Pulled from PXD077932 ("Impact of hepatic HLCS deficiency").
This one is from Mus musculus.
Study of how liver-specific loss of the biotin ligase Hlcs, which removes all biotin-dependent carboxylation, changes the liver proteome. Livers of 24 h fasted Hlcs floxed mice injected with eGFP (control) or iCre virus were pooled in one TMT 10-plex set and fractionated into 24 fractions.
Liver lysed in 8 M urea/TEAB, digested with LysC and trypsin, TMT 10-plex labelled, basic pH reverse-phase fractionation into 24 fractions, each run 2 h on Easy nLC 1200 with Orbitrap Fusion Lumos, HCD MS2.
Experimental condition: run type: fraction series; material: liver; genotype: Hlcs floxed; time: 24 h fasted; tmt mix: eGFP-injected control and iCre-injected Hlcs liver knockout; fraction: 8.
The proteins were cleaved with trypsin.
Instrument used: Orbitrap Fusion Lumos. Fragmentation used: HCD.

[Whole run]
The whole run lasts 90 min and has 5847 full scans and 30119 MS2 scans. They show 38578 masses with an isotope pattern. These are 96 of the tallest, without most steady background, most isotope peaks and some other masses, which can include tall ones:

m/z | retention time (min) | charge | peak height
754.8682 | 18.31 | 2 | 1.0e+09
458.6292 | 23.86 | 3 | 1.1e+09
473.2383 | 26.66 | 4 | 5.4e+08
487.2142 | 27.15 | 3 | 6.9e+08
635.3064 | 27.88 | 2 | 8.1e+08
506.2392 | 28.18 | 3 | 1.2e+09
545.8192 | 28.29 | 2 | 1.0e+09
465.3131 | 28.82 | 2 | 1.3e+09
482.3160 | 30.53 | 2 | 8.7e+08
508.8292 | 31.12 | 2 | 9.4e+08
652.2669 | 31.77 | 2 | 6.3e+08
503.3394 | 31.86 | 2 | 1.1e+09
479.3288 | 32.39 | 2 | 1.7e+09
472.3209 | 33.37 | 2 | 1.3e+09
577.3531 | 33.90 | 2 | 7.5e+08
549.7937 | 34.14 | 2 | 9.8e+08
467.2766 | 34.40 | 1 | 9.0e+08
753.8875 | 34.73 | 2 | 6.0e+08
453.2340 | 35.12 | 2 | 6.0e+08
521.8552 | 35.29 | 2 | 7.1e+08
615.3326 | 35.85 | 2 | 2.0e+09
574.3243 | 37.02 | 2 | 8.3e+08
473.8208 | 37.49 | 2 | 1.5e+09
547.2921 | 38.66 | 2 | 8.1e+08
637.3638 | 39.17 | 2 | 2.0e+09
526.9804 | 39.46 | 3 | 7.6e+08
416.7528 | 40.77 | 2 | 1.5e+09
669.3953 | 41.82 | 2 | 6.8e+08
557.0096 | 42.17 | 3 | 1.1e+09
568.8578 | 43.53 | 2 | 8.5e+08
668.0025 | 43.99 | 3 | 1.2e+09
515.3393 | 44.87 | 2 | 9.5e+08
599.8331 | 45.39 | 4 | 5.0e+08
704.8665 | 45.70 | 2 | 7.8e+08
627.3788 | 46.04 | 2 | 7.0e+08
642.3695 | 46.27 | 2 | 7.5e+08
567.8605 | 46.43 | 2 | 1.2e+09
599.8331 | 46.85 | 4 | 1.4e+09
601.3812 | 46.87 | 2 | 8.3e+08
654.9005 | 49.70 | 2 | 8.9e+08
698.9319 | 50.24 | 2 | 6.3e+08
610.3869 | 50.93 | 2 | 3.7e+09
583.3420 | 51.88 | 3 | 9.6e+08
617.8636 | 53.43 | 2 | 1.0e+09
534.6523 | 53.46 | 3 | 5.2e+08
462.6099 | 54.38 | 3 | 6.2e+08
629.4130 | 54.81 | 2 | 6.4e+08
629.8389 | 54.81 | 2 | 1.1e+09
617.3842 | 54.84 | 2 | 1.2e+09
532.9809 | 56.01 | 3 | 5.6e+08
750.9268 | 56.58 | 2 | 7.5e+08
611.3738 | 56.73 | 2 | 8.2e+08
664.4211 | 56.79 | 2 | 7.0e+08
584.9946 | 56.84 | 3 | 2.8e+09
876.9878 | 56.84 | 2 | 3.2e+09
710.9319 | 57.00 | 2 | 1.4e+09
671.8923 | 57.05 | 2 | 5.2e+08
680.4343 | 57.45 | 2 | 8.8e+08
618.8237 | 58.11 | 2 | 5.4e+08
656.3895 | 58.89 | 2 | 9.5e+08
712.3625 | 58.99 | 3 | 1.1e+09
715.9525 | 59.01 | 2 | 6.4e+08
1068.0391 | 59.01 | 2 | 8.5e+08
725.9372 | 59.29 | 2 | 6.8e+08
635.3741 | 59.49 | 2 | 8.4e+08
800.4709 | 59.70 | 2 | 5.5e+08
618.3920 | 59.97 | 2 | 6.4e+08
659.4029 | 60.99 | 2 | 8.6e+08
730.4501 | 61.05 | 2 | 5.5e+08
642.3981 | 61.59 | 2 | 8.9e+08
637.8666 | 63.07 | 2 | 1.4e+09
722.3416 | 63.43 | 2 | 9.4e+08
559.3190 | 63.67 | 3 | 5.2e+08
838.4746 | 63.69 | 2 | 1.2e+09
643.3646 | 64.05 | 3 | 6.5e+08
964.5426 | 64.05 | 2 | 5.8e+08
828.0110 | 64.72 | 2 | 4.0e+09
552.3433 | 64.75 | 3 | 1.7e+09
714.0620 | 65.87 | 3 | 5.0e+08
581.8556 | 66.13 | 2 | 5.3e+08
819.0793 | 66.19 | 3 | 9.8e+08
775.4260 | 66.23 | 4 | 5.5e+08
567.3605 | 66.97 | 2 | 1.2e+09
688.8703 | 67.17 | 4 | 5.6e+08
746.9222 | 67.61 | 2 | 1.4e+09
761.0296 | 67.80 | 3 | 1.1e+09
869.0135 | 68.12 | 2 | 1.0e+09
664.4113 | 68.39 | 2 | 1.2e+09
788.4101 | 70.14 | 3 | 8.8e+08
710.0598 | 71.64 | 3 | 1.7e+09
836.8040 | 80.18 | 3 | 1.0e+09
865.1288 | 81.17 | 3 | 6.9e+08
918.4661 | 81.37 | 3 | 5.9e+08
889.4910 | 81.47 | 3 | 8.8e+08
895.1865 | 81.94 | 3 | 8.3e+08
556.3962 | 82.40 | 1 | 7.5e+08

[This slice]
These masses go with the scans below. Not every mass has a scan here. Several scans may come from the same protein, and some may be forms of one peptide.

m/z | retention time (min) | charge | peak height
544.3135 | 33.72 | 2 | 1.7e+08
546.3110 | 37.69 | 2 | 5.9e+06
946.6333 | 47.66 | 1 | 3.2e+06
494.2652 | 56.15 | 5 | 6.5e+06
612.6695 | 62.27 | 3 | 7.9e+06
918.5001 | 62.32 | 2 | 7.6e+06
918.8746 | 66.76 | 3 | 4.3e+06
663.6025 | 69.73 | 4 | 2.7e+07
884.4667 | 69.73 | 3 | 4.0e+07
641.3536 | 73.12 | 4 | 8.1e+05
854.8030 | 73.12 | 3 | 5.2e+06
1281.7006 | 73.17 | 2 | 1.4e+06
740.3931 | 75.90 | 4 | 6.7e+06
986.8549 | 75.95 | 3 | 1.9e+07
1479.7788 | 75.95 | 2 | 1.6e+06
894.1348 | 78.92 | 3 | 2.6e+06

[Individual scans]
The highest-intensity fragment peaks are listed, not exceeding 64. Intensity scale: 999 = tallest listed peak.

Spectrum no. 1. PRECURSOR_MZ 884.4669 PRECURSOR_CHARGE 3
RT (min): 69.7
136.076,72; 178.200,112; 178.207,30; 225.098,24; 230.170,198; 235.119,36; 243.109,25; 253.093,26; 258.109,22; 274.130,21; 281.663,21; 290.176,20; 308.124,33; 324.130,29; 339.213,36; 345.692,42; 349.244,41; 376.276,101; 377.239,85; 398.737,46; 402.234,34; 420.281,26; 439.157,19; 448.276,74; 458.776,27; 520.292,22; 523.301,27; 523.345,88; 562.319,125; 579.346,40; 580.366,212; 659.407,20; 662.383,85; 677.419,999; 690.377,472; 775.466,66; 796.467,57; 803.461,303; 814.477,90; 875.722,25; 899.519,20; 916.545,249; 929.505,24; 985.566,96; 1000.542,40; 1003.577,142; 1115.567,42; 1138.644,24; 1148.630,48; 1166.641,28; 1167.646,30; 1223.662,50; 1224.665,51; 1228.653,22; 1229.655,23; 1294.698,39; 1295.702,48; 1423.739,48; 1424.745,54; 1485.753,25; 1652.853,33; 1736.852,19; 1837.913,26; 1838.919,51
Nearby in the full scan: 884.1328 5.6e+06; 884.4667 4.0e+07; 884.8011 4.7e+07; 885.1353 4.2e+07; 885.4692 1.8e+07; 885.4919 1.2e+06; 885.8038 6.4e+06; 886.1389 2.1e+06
Marked peaks: [(376.276, "y_1"), (523.345, "y_2"), (580.366, "y_3"), (677.419, "y_4"), (339.213, "y_4²⁺"), (814.477, "y_5"), (929.505, "y_6"), (1000.542, "y_7"), (1115.567, "y_8"), (1228.653, "y_9"), (1485.753, "y_12"), (377.239, "b_1"), (448.276, "b_2"), (562.319, "b_3"), (690.377, "b_4"), (803.461, "b_5"), (916.545, "b_6"), (1003.577, "b_7"), (1166.641, "b_8"), (1223.662, "b_9"), (1294.698, "b_10"), (1423.739, "b_11"), (1837.913, "b_15"), (659.407, "y_4-H2O"), (899.519, "b_6-NH3"), (985.566, "b_7-H2O"), (1148.630, "b_8-H2O"), (349.244, "a_1"), (420.281, "a_2"), (662.383, "a_4"), (775.466, "a_5"), (1138.644, "a_8"), (225.098, "internal DH-CO"), (235.119, "internal HP"), (243.109, "internal NQ"), (253.093, "internal DH"), (258.109, "internal GAE"), (308.124, "internal SYG"), (324.130, "internal ADH"), (439.157, "internal DADH"), (136.076, "immonium Y"), (230.170, "whole tag"), (1167.646, "b_8 M+1"), (1224.665, "b_9 M+1"), (1229.655, "y_9 M+1"), (1295.702, "b_10 M+1"), (1424.745, "b_11 M+1"), (1838.919, "b_15 M+1")]
Proposed peptides: {"[+229.1629]-FANQILSYGAELDADHPGFK[+229.1629]": 0.99}

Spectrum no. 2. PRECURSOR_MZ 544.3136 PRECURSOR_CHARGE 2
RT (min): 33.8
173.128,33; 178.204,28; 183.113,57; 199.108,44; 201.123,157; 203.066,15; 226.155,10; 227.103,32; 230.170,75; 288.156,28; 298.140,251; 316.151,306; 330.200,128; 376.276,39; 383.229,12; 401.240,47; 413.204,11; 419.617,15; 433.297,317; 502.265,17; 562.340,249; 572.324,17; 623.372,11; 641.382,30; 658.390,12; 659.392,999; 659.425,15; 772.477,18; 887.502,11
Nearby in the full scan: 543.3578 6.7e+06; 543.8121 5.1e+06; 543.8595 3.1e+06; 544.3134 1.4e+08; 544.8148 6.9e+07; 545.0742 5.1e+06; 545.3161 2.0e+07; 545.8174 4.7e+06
Marked peaks: [(376.276, "y_1"), (433.297, "y_2"), (562.340, "y_3"), (659.392, "y_4"), (330.200, "y_4²⁺"), (772.477, "y_5"), (887.502, "y_6"), (201.123, "b_2"), (316.151, "b_3"), (641.382, "y_4-H2O"), (183.113, "b_2-H2O"), (298.140, "b_3-H2O"), (173.128, "a_2"), (288.156, "a_3"), (199.108, "internal PE-CO"), (203.066, "internal SD"), (227.103, "internal PE"), (413.204, "internal SDIP"), (230.170, "whole tag")]
Proposed peptides: {"LSDIPEGK[+229.1629]": 0.99}

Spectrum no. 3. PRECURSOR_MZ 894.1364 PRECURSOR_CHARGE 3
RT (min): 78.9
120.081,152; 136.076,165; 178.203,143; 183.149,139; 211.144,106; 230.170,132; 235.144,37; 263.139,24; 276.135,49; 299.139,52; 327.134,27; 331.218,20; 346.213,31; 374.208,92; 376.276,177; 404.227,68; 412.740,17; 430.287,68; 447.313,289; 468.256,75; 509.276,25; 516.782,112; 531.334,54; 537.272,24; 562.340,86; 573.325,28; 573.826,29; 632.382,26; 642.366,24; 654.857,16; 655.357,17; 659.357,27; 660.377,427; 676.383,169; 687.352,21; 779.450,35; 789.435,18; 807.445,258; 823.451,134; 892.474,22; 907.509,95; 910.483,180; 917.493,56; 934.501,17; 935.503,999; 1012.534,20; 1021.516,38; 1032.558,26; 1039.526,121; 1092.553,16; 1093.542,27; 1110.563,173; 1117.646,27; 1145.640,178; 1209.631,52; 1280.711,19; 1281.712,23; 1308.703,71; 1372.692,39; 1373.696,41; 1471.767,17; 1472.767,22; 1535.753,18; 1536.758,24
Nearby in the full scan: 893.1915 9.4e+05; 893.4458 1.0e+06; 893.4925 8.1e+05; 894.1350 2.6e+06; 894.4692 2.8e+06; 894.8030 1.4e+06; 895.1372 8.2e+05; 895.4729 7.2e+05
Marked peaks: [(376.276, "y_1"), (447.313, "y_2"), (562.340, "y_3"), (676.383, "y_4"), (823.451, "y_5"), (910.483, "y_6"), (1039.526, "y_7"), (1110.563, "y_8"), (1209.631, "y_9"), (1372.692, "y_10"), (1535.753, "y_11"), (331.218, "b_1"), (430.287, "b_2"), (531.334, "b_3"), (660.377, "b_4"), (807.445, "b_5"), (935.503, "b_6"), (1032.558, "b_7"), (1145.640, "b_8"), (1308.703, "b_9"), (1471.767, "b_10"), (659.357, "y_4-NH3"), (892.474, "y_6-H2O"), (1021.516, "y_7-H2O"), (1092.553, "y_8-H2O"), (1093.542, "y_8-NH3"), (642.366, "b_4-H2O"), (789.435, "b_5-H2O"), (917.493, "b_6-H2O"), (632.382, "a_4"), (779.450, "a_5"), (907.509, "a_6"), (1117.646, "a_8"), (1280.711, "a_9"), (183.149, "internal PL-CO"), (211.144, "internal PL"), (235.144, "internal YV-CO"), (263.139, "internal YV"), (276.135, "internal FQ"), (299.139, "internal YY-CO"), (327.134, "internal YY"), (374.208, "internal PLY"), (537.272, "internal PLYY"), (120.081, "immonium F"), (136.076, "immonium Y"), (230.170, "whole tag"), (1281.712, "a_9 M+1"), (1373.696, "y_10 M+1"), (1472.767, "b_10 M+1"), (1536.758, "y_11 M+1")]
Proposed peptides: {"[+229.1629]-TVTEFQPLYYVAESFNDAK[+229.1629]": 0.99}

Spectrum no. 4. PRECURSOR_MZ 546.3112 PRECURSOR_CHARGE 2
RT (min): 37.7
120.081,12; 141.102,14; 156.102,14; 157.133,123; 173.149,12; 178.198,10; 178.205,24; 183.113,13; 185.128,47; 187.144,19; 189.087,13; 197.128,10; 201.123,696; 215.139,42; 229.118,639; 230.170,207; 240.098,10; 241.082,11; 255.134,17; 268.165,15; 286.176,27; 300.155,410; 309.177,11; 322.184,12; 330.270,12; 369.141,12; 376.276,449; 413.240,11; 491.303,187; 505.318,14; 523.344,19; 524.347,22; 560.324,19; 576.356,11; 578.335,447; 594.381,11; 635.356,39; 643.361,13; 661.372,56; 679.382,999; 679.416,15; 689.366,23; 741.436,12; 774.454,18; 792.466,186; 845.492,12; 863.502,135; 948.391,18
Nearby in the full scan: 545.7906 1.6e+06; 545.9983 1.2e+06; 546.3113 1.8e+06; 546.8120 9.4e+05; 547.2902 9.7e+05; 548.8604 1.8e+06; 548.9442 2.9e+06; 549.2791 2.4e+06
Marked peaks: -
Proposed peptides: not identified

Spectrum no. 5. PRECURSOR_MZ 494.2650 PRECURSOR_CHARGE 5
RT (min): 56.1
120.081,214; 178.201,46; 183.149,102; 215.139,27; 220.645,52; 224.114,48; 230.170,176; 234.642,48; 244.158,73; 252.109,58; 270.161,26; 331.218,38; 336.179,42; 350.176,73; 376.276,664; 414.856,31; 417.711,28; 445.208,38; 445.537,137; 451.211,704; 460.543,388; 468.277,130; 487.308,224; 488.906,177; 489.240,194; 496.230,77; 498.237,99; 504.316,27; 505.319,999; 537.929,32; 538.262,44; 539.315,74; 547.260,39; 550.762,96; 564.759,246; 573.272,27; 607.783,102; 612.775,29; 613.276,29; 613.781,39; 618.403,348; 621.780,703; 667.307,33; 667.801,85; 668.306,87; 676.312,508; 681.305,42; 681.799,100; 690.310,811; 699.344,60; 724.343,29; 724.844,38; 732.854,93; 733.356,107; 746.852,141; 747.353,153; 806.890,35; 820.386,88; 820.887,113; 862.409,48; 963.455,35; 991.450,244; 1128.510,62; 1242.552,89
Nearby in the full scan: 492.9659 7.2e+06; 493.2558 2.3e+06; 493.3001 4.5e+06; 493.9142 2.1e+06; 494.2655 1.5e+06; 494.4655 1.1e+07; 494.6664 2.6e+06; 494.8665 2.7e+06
Marked peaks: [(376.276, "y_1"), (505.319, "y_2"), (618.403, "y_3"), (331.218, "b_1"), (468.277, "b_2"), (234.642, "b_2²⁺"), (539.315, "b_3"), (270.161, "b_3²⁺"), (699.344, "b_4"), (350.176, "b_4²⁺"), (862.409, "b_5"), (991.450, "b_6"), (496.230, "b_6²⁺"), (1128.510, "b_7"), (564.759, "b_7²⁺"), (1242.552, "b_8"), (621.780, "b_8²⁺"), (414.856, "b_8³⁺"), (690.310, "b_9²⁺"), (460.543, "b_9³⁺"), (746.852, "b_10²⁺"), (498.237, "b_10³⁺"), (820.386, "b_11²⁺"), (547.260, "b_11³⁺"), (487.308, "y_2-H2O"), (244.158, "y_2-H2O²⁺"), (612.775, "b_8-H2O²⁺"), (681.305, "b_9-H2O²⁺"), (681.799, "b_9-NH3²⁺"), (963.455, "a_6"), (224.114, "internal HN-CO"), (252.109, "internal HN"), (120.081, "immonium F"), (230.170, "whole tag"), (613.276, "b_8-H2O²⁺ M+1"), (613.781, "b_8-H2O²⁺ M+2"), (747.353, "b_10²⁺ M+1"), (820.887, "b_11²⁺ M+1")]
Proposed peptides: {"[+229.1629]-THAC[+57.0215]YEHNHIFPLLEK[+229.1629]": 0.99}

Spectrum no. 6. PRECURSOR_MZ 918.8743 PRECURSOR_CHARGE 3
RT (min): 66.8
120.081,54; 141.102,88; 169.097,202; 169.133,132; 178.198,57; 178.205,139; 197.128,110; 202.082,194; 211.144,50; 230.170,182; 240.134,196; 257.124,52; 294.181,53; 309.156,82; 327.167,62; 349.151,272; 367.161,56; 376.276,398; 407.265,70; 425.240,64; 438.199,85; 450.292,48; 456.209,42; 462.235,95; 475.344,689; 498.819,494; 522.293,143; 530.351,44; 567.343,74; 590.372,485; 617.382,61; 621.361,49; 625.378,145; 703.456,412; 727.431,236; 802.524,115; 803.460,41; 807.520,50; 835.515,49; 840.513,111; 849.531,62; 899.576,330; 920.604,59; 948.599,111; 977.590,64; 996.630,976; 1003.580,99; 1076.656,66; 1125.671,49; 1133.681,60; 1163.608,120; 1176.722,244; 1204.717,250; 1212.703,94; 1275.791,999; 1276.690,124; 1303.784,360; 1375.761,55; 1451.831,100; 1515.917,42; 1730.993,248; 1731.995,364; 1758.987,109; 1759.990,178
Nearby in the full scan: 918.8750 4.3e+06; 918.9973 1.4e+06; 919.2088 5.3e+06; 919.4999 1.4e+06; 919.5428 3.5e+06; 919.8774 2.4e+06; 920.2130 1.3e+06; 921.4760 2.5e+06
Marked peaks: [(376.276, "y_1"), (475.344, "y_2"), (590.372, "y_3"), (703.456, "y_4"), (802.524, "y_5"), (899.576, "y_6"), (450.292, "y_6²⁺"), (996.630, "y_7"), (498.819, "y_7²⁺"), (1125.671, "y_8"), (1212.703, "y_9"), (1451.831, "y_12"), (625.378, "b_7"), (835.515, "b_9"), (948.599, "b_10"), (1076.656, "b_11"), (1133.681, "b_12"), (567.343, "b_12²⁺"), (1204.717, "b_13"), (1303.784, "b_14"), (1758.987, "b_19"), (727.431, "b_16-H2O²⁺"), (807.520, "a_9"), (920.604, "a_10"), (1176.722, "a_13"), (1275.791, "a_14"), (1730.993, "a_19"), (141.102, "internal PA-CO"), (169.097, "internal PA"), (169.133, "internal VP-CO"), (197.128, "internal VP"), (211.144, "internal PL"), (240.134, "internal PAA"), (257.124, "internal QGA"), (294.181, "internal PPV"), (327.167, "internal PAAS"), (407.265, "internal PPVL"), (425.240, "internal PVLD"), (456.209, "internal PAASE"), (522.293, "internal PPVLD"), (621.361, "internal PPVLDV"), (230.170, "whole tag"), (1731.995, "a_19 M+1"), (1759.990, "b_19 M+1")]
Proposed peptides: {"GVAGALRPLLQGAVPAASEPPVLDVK[+229.1629]": 0.99}

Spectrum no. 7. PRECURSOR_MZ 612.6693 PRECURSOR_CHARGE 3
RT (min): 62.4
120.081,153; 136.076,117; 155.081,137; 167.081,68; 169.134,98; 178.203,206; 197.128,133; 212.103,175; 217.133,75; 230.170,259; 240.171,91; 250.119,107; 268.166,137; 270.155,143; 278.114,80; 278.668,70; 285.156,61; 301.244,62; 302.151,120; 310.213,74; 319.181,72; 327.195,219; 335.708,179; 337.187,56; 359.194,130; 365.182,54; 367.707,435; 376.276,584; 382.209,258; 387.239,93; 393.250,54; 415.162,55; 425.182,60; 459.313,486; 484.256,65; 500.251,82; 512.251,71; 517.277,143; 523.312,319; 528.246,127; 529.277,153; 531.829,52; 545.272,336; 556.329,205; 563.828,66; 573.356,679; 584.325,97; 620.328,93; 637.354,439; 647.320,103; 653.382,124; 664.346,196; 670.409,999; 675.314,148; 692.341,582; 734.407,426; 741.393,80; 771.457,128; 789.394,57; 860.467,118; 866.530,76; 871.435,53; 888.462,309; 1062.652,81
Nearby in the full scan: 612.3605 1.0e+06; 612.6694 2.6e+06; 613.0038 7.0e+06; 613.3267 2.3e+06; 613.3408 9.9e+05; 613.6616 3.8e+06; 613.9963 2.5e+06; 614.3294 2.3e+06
Marked peaks: [(376.276, "y_1"), (523.312, "y_2"), (637.354, "y_3"), (319.181, "y_3²⁺"), (734.407, "y_4"), (367.707, "y_4²⁺"), (302.151, "b_3"), (529.277, "b_5"), (692.341, "b_6"), (789.394, "b_7"), (888.462, "b_8"), (459.313, "y_2-CH4SO"), (573.356, "y_3-CH4SO"), (620.328, "y_3-NH3"), (670.409, "y_4-CH4SO"), (335.708, "y_4-CH4SO²⁺"), (359.194, "y_4-NH3²⁺"), (771.457, "y_5-CH4SO"), (563.828, "y_8-H2O²⁺"), (512.251, "b_5-NH3"), (675.314, "b_6-NH3"), (871.435, "b_8-NH3"), (217.133, "a_2"), (664.346, "a_6"), (860.467, "a_8"), (268.166, "internal PGI"), (285.156, "internal GIN"), (310.213, "internal PVL"), (382.209, "internal PGIN"), (545.272, "internal PGINY"), (120.081, "immonium F"), (136.076, "immonium Y"), (230.170, "whole tag")]
Proposed peptides: {"FPGINYPVLTPNM[+15.9949]K[+229.1629]": 0.99}

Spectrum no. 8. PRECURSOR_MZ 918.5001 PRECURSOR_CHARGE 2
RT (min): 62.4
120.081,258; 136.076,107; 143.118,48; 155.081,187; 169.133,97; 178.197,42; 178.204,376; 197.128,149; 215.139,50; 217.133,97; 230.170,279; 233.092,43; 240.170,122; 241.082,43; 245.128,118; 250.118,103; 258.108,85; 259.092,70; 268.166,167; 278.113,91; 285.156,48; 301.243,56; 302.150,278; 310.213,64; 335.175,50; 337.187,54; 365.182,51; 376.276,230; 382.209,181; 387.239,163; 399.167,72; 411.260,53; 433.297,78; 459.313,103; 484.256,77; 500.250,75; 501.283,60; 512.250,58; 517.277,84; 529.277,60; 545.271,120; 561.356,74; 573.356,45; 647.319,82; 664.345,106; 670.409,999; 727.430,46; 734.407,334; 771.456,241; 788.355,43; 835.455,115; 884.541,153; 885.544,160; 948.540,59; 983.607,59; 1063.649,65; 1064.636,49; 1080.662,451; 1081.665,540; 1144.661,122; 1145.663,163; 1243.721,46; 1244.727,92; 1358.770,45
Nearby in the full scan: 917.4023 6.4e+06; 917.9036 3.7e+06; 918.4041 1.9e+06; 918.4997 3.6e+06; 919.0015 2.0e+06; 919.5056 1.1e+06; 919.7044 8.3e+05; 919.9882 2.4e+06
The same neutral mass as scan 7, at another charge and at about the same time. Recurring here: that scan's b_3, b_5, y_1 and y_4.
Marked peaks: [(376.276, "y_1"), (734.407, "y_4"), (835.455, "y_5"), (948.540, "y_6"), (1144.661, "y_8"), (245.128, "b_2"), (302.150, "b_3"), (529.277, "b_5"), (459.313, "y_2-CH4SO"), (573.356, "y_3-CH4SO"), (670.409, "y_4-CH4SO"), (771.456, "y_5-CH4SO"), (884.541, "y_6-CH4SO"), (983.607, "y_7-CH4SO"), (1080.662, "y_8-CH4SO"), (1243.721, "y_9-CH4SO"), (512.250, "b_5-NH3"), (217.133, "a_2"), (501.283, "a_5"), (268.166, "internal PGI"), (285.156, "internal GIN"), (310.213, "internal PVL"), (382.209, "internal PGIN"), (411.260, "internal PVLT"), (545.271, "internal PGINY"), (120.081, "immonium F"), (136.076, "immonium Y"), (230.170, "whole tag"), (885.544, "y_6-CH4SO M+1"), (1081.665, "y_8-CH4SO M+1"), (1145.663, "y_8 M+1")]
Proposed peptides: {"FPGINYPVLTPNM[+15.9949]K[+229.1629]": 0.95}

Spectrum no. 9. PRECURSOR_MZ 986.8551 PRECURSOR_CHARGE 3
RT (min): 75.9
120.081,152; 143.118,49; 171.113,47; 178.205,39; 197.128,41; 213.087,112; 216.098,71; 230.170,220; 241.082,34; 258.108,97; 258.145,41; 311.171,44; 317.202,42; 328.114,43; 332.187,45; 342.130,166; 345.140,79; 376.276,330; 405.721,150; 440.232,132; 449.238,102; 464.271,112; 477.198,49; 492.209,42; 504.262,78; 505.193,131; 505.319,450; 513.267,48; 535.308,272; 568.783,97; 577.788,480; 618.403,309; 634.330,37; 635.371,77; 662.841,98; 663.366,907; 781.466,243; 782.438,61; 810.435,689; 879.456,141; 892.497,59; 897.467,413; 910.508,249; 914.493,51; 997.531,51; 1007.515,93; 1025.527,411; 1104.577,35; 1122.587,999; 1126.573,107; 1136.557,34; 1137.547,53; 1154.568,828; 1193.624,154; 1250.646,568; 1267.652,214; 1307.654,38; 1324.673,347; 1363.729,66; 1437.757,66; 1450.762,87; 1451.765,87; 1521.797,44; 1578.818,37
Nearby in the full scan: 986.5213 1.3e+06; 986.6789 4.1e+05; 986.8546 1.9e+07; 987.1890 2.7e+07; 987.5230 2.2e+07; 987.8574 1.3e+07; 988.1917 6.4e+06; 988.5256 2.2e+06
Marked peaks: [(376.276, "y_1"), (505.319, "y_2"), (618.403, "y_3"), (781.466, "y_4"), (910.508, "y_5"), (513.267, "y_6²⁺"), (1122.587, "y_7"), (1193.624, "y_8"), (1250.646, "y_9"), (1363.729, "y_10"), (1450.762, "y_11"), (1521.797, "y_12"), (317.202, "b_1"), (464.271, "b_2"), (535.308, "b_3"), (663.366, "b_4"), (810.435, "b_5"), (897.467, "b_6"), (1025.527, "b_7"), (1154.568, "b_8"), (1267.652, "b_9"), (1324.673, "b_10"), (1437.757, "b_11"), (892.497, "y_5-H2O"), (504.262, "y_6-H2O²⁺"), (1104.577, "y_7-H2O"), (879.456, "b_6-H2O"), (1007.515, "b_7-H2O"), (1136.557, "b_8-H2O"), (1137.547, "b_8-NH3"), (1307.654, "b_10-NH3"), (635.371, "a_4"), (782.438, "a_5"), (997.531, "a_7"), (1126.573, "a_8"), (143.118, "internal IG-CO"), (171.113, "internal IG"), (213.087, "internal PD"), (216.098, "internal SQ"), (258.108, "internal QE"), (258.145, "internal SLG"), (342.130, "internal PDE"), (345.140, "internal SQE"), (492.209, "internal FSQE"), (505.193, "internal PDEY"), (120.081, "immonium F"), (230.170, "whole tag"), (1451.765, "y_11 M+1")]
Proposed peptides: {"[+229.1629]-SFAQFSQEIGLASLGAPDEYIEK[+229.1629]": 0.99}

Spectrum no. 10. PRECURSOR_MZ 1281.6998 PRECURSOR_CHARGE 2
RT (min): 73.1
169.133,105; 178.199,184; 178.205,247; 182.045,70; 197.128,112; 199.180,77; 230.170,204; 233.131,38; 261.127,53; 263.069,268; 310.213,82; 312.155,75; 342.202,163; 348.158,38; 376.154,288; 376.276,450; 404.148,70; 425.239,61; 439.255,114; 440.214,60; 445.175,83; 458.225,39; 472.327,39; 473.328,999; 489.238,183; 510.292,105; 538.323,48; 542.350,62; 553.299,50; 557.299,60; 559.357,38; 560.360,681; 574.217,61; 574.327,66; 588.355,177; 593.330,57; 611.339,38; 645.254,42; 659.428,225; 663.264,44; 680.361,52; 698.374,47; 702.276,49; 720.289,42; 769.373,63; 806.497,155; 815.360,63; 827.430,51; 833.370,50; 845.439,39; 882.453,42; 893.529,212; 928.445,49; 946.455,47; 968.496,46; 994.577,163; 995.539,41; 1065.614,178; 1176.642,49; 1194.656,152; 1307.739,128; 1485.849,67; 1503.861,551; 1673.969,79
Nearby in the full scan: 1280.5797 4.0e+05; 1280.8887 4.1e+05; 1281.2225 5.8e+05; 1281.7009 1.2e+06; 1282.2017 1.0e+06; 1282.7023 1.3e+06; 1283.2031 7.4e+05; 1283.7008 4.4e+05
Marked peaks: [(376.276, "y_1"), (473.328, "y_2"), (560.360, "y_3"), (659.428, "y_4"), (806.497, "y_5"), (893.529, "y_6"), (994.577, "y_7"), (1065.614, "y_8"), (1194.656, "y_9"), (1307.739, "y_10"), (1503.861, "y_12"), (1673.969, "y_14"), (342.202, "b_3"), (489.238, "b_4"), (946.455, "b_9"), (542.350, "y_3-H2O"), (1176.642, "y_9-H2O"), (1485.849, "y_12-H2O"), (425.239, "b_4-CH4SO"), (538.323, "b_5-CH4SO"), (882.453, "b_9-CH4SO"), (928.445, "b_9-H2O"), (995.539, "b_10-CH4SO"), (199.180, "a_2"), (169.133, "internal PV-CO"), (197.128, "internal PV"), (233.131, "internal M[+15.9949]L-CO"), (261.127, "internal M[+15.9949]L"), (263.069, "internal DM[+15.9949]"), (310.213, "internal LPV"), (348.158, "internal M[+15.9949]LS"), (376.154, "internal IDM[+15.9949]"), (439.255, "internal PVIE"), (510.292, "internal PVIEA"), (611.339, "internal PVIEAT"), (230.170, "whole tag")]
Proposed peptides: {"LIDM[+15.9949]LSEAGLPVIEATSFVSPK[+229.1629]": 0.99}

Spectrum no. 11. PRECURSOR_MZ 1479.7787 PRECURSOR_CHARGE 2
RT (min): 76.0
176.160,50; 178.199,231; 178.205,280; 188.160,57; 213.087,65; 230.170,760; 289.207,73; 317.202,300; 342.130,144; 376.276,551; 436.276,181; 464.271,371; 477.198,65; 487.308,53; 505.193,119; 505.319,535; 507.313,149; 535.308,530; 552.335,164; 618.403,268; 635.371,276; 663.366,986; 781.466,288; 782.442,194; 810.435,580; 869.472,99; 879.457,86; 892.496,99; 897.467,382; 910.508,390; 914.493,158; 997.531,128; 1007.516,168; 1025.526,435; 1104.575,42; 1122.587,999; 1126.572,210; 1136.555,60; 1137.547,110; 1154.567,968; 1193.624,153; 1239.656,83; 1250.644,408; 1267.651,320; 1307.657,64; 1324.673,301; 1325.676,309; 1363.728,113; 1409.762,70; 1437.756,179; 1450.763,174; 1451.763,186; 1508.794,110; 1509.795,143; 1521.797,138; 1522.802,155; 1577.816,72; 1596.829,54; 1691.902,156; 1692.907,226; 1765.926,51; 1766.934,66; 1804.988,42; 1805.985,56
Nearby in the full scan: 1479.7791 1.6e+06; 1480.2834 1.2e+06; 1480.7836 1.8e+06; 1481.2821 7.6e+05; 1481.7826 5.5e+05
Same neutral mass as scan 9, in a different charge state and at about the same time. The peaks in common include scan 9's y_4, y_5, y_7, y_8, y_9, y_10, y_11 and y_12.
Marked peaks: [(376.276, "y_1"), (505.319, "y_2"), (618.403, "y_3"), (781.466, "y_4"), (910.508, "y_5"), (1122.587, "y_7"), (1193.624, "y_8"), (1250.644, "y_9"), (1363.728, "y_10"), (1450.763, "y_11"), (1521.797, "y_12"), (1691.902, "y_14"), (1804.988, "y_15"), (317.202, "b_1"), (464.271, "b_2"), (535.308, "b_3"), (663.366, "b_4"), (810.435, "b_5"), (897.467, "b_6"), (1025.526, "b_7"), (1154.567, "b_8"), (1267.651, "b_9"), (1324.673, "b_10"), (1437.756, "b_11"), (1508.794, "b_12"), (1765.926, "b_15"), (487.308, "y_2-H2O"), (892.496, "y_5-H2O"), (1104.575, "y_7-H2O"), (879.457, "b_6-H2O"), (1007.516, "b_7-H2O"), (1136.555, "b_8-H2O"), (1137.547, "b_8-NH3"), (1307.657, "b_10-NH3"), (1577.816, "b_13-H2O"), (289.207, "a_1"), (436.276, "a_2"), (507.313, "a_3"), (635.371, "a_4"), (782.442, "a_5"), (869.472, "a_6"), (997.531, "a_7"), (1126.572, "a_8"), (1239.656, "a_9"), (1409.762, "a_11"), (213.087, "internal PD"), (342.130, "internal PDE"), (505.193, "internal PDEY"), (230.170, "whole tag"), (1325.676, "b_10 M+1"), (1451.763, "y_11 M+1"), (1509.795, "b_12 M+1"), (1522.802, "y_12 M+1"), (1692.907, "y_14 M+1"), (1766.934, "b_15 M+1"), (1805.985, "y_15 M+1")]
Proposed peptides: {"[+229.1629]-SFAQFSQEIGLASLGAPDEYIEK[+229.1629]": 0.99}

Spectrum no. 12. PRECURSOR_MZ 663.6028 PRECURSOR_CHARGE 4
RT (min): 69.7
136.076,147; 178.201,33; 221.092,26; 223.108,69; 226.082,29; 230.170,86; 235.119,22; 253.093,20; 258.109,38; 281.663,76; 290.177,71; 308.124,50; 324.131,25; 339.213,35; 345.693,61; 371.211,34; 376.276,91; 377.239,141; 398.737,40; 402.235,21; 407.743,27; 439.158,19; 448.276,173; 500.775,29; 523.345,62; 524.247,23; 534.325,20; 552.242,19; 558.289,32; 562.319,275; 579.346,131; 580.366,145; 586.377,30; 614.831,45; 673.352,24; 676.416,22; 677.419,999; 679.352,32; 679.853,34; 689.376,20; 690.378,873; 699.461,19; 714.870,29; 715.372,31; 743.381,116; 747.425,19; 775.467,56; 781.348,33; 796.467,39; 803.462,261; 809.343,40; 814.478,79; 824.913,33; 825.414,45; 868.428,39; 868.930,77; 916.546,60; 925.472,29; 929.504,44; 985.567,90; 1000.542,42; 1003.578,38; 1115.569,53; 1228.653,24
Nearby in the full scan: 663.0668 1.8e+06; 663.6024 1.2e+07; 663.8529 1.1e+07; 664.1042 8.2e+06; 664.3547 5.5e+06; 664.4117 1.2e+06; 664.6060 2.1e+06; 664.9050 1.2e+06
Same neutral mass as scan 1, in a different charge state and at about the same time. The peaks in common include scan 1's y_3, y_4, y_4²⁺, y_5, y_6, y_7, y_8 and y_9.
Marked peaks: [(376.276, "y_1"), (523.345, "y_2"), (580.366, "y_3"), (677.419, "y_4"), (339.213, "y_4²⁺"), (814.478, "y_5"), (407.743, "y_5²⁺"), (929.504, "y_6"), (1000.542, "y_7"), (500.775, "y_7²⁺"), (1115.569, "y_8"), (558.289, "y_8²⁺"), (1228.653, "y_9"), (614.831, "y_9²⁺"), (679.352, "y_10²⁺"), (714.870, "y_11²⁺"), (743.381, "y_12²⁺"), (824.913, "y_13²⁺"), (868.428, "y_14²⁺"), (377.239, "b_1"), (448.276, "b_2"), (562.319, "b_3"), (690.378, "b_4"), (803.462, "b_5"), (916.546, "b_6"), (1003.578, "b_7"), (673.352, "b_4-NH3"), (985.567, "b_7-H2O"), (534.325, "a_3"), (775.467, "a_5"), (221.092, "internal YG"), (235.119, "internal HP"), (253.093, "internal DH"), (258.109, "internal GAE"), (308.124, "internal SYG"), (324.131, "internal ADH"), (439.158, "internal DADH"), (136.076, "immonium Y"), (230.170, "whole tag"), (679.853, "y_10²⁺ M+1"), (715.372, "y_11²⁺ M+1"), (825.414, "y_13²⁺ M+1"), (868.930, "y_14²⁺ M+1")]
Proposed peptides: {"[+229.1629]-FANQILSYGAELDADHPGFK[+229.1629]": 0.99}

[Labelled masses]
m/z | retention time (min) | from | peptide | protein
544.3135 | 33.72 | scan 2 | LSDIPEGK[+229.1629] | Uqcrfs1
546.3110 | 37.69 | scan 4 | unknown | -
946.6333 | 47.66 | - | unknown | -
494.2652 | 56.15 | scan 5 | [+229.1629]-THAC[+57.0215]YEHNHIFPLLEK[+229.1629] | Pah
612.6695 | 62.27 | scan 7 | FPGINYPVLTPNM[+15.9949]K[+229.1629] | Hmgcl
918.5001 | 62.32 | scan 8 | FPGINYPVLTPNM[+15.9949]K[+229.1629] | Hmgcl
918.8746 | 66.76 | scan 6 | GVAGALRPLLQGAVPAASEPPVLDVK[+229.1629] | Uqcrfs1
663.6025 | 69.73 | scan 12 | [+229.1629]-FANQILSYGAELDADHPGFK[+229.1629] | Pah
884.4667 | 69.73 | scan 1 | [+229.1629]-FANQILSYGAELDADHPGFK[+229.1629] | Pah
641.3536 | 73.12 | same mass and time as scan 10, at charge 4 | LIDM[+15.9949]LSEAGLPVIEATSFVSPK[+229.1629] | Hmgcl
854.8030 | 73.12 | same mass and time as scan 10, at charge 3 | LIDM[+15.9949]LSEAGLPVIEATSFVSPK[+229.1629] | Hmgcl
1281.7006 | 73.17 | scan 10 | LIDM[+15.9949]LSEAGLPVIEATSFVSPK[+229.1629] | Hmgcl
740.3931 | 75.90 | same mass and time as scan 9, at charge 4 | [+229.1629]-SFAQFSQEIGLASLGAPDEYIEK[+229.1629] | Pah
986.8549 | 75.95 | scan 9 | [+229.1629]-SFAQFSQEIGLASLGAPDEYIEK[+229.1629] | Pah
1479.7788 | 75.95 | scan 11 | [+229.1629]-SFAQFSQEIGLASLGAPDEYIEK[+229.1629] | Pah
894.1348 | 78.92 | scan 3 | [+229.1629]-TVTEFQPLYYVAESFNDAK[+229.1629] | Pah

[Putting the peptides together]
- Scans 1, 3, 5, 9, 11 and 12: 4 peptides of Phenylalanine-4-hydroxylase (Pah, P16331). These scans cover residues 131-150, 200-215, 298-320 and 378-396 of its 453 residues.
- Scans 2 and 6: 2 peptides of Cytochrome b-c1 complex subunit Rieske, mitochondrial (Uqcrfs1, Q9CR68). These scans cover residues 21-46 and 156-163 of its 274 residues.
- Scans 7, 8 and 10: 2 peptides of Hydroxymethylglutaryl-CoA lyase, mitochondrial (Hmgcl, P38060). These scans cover residues 59-80 and 98-111 of its 325 residues.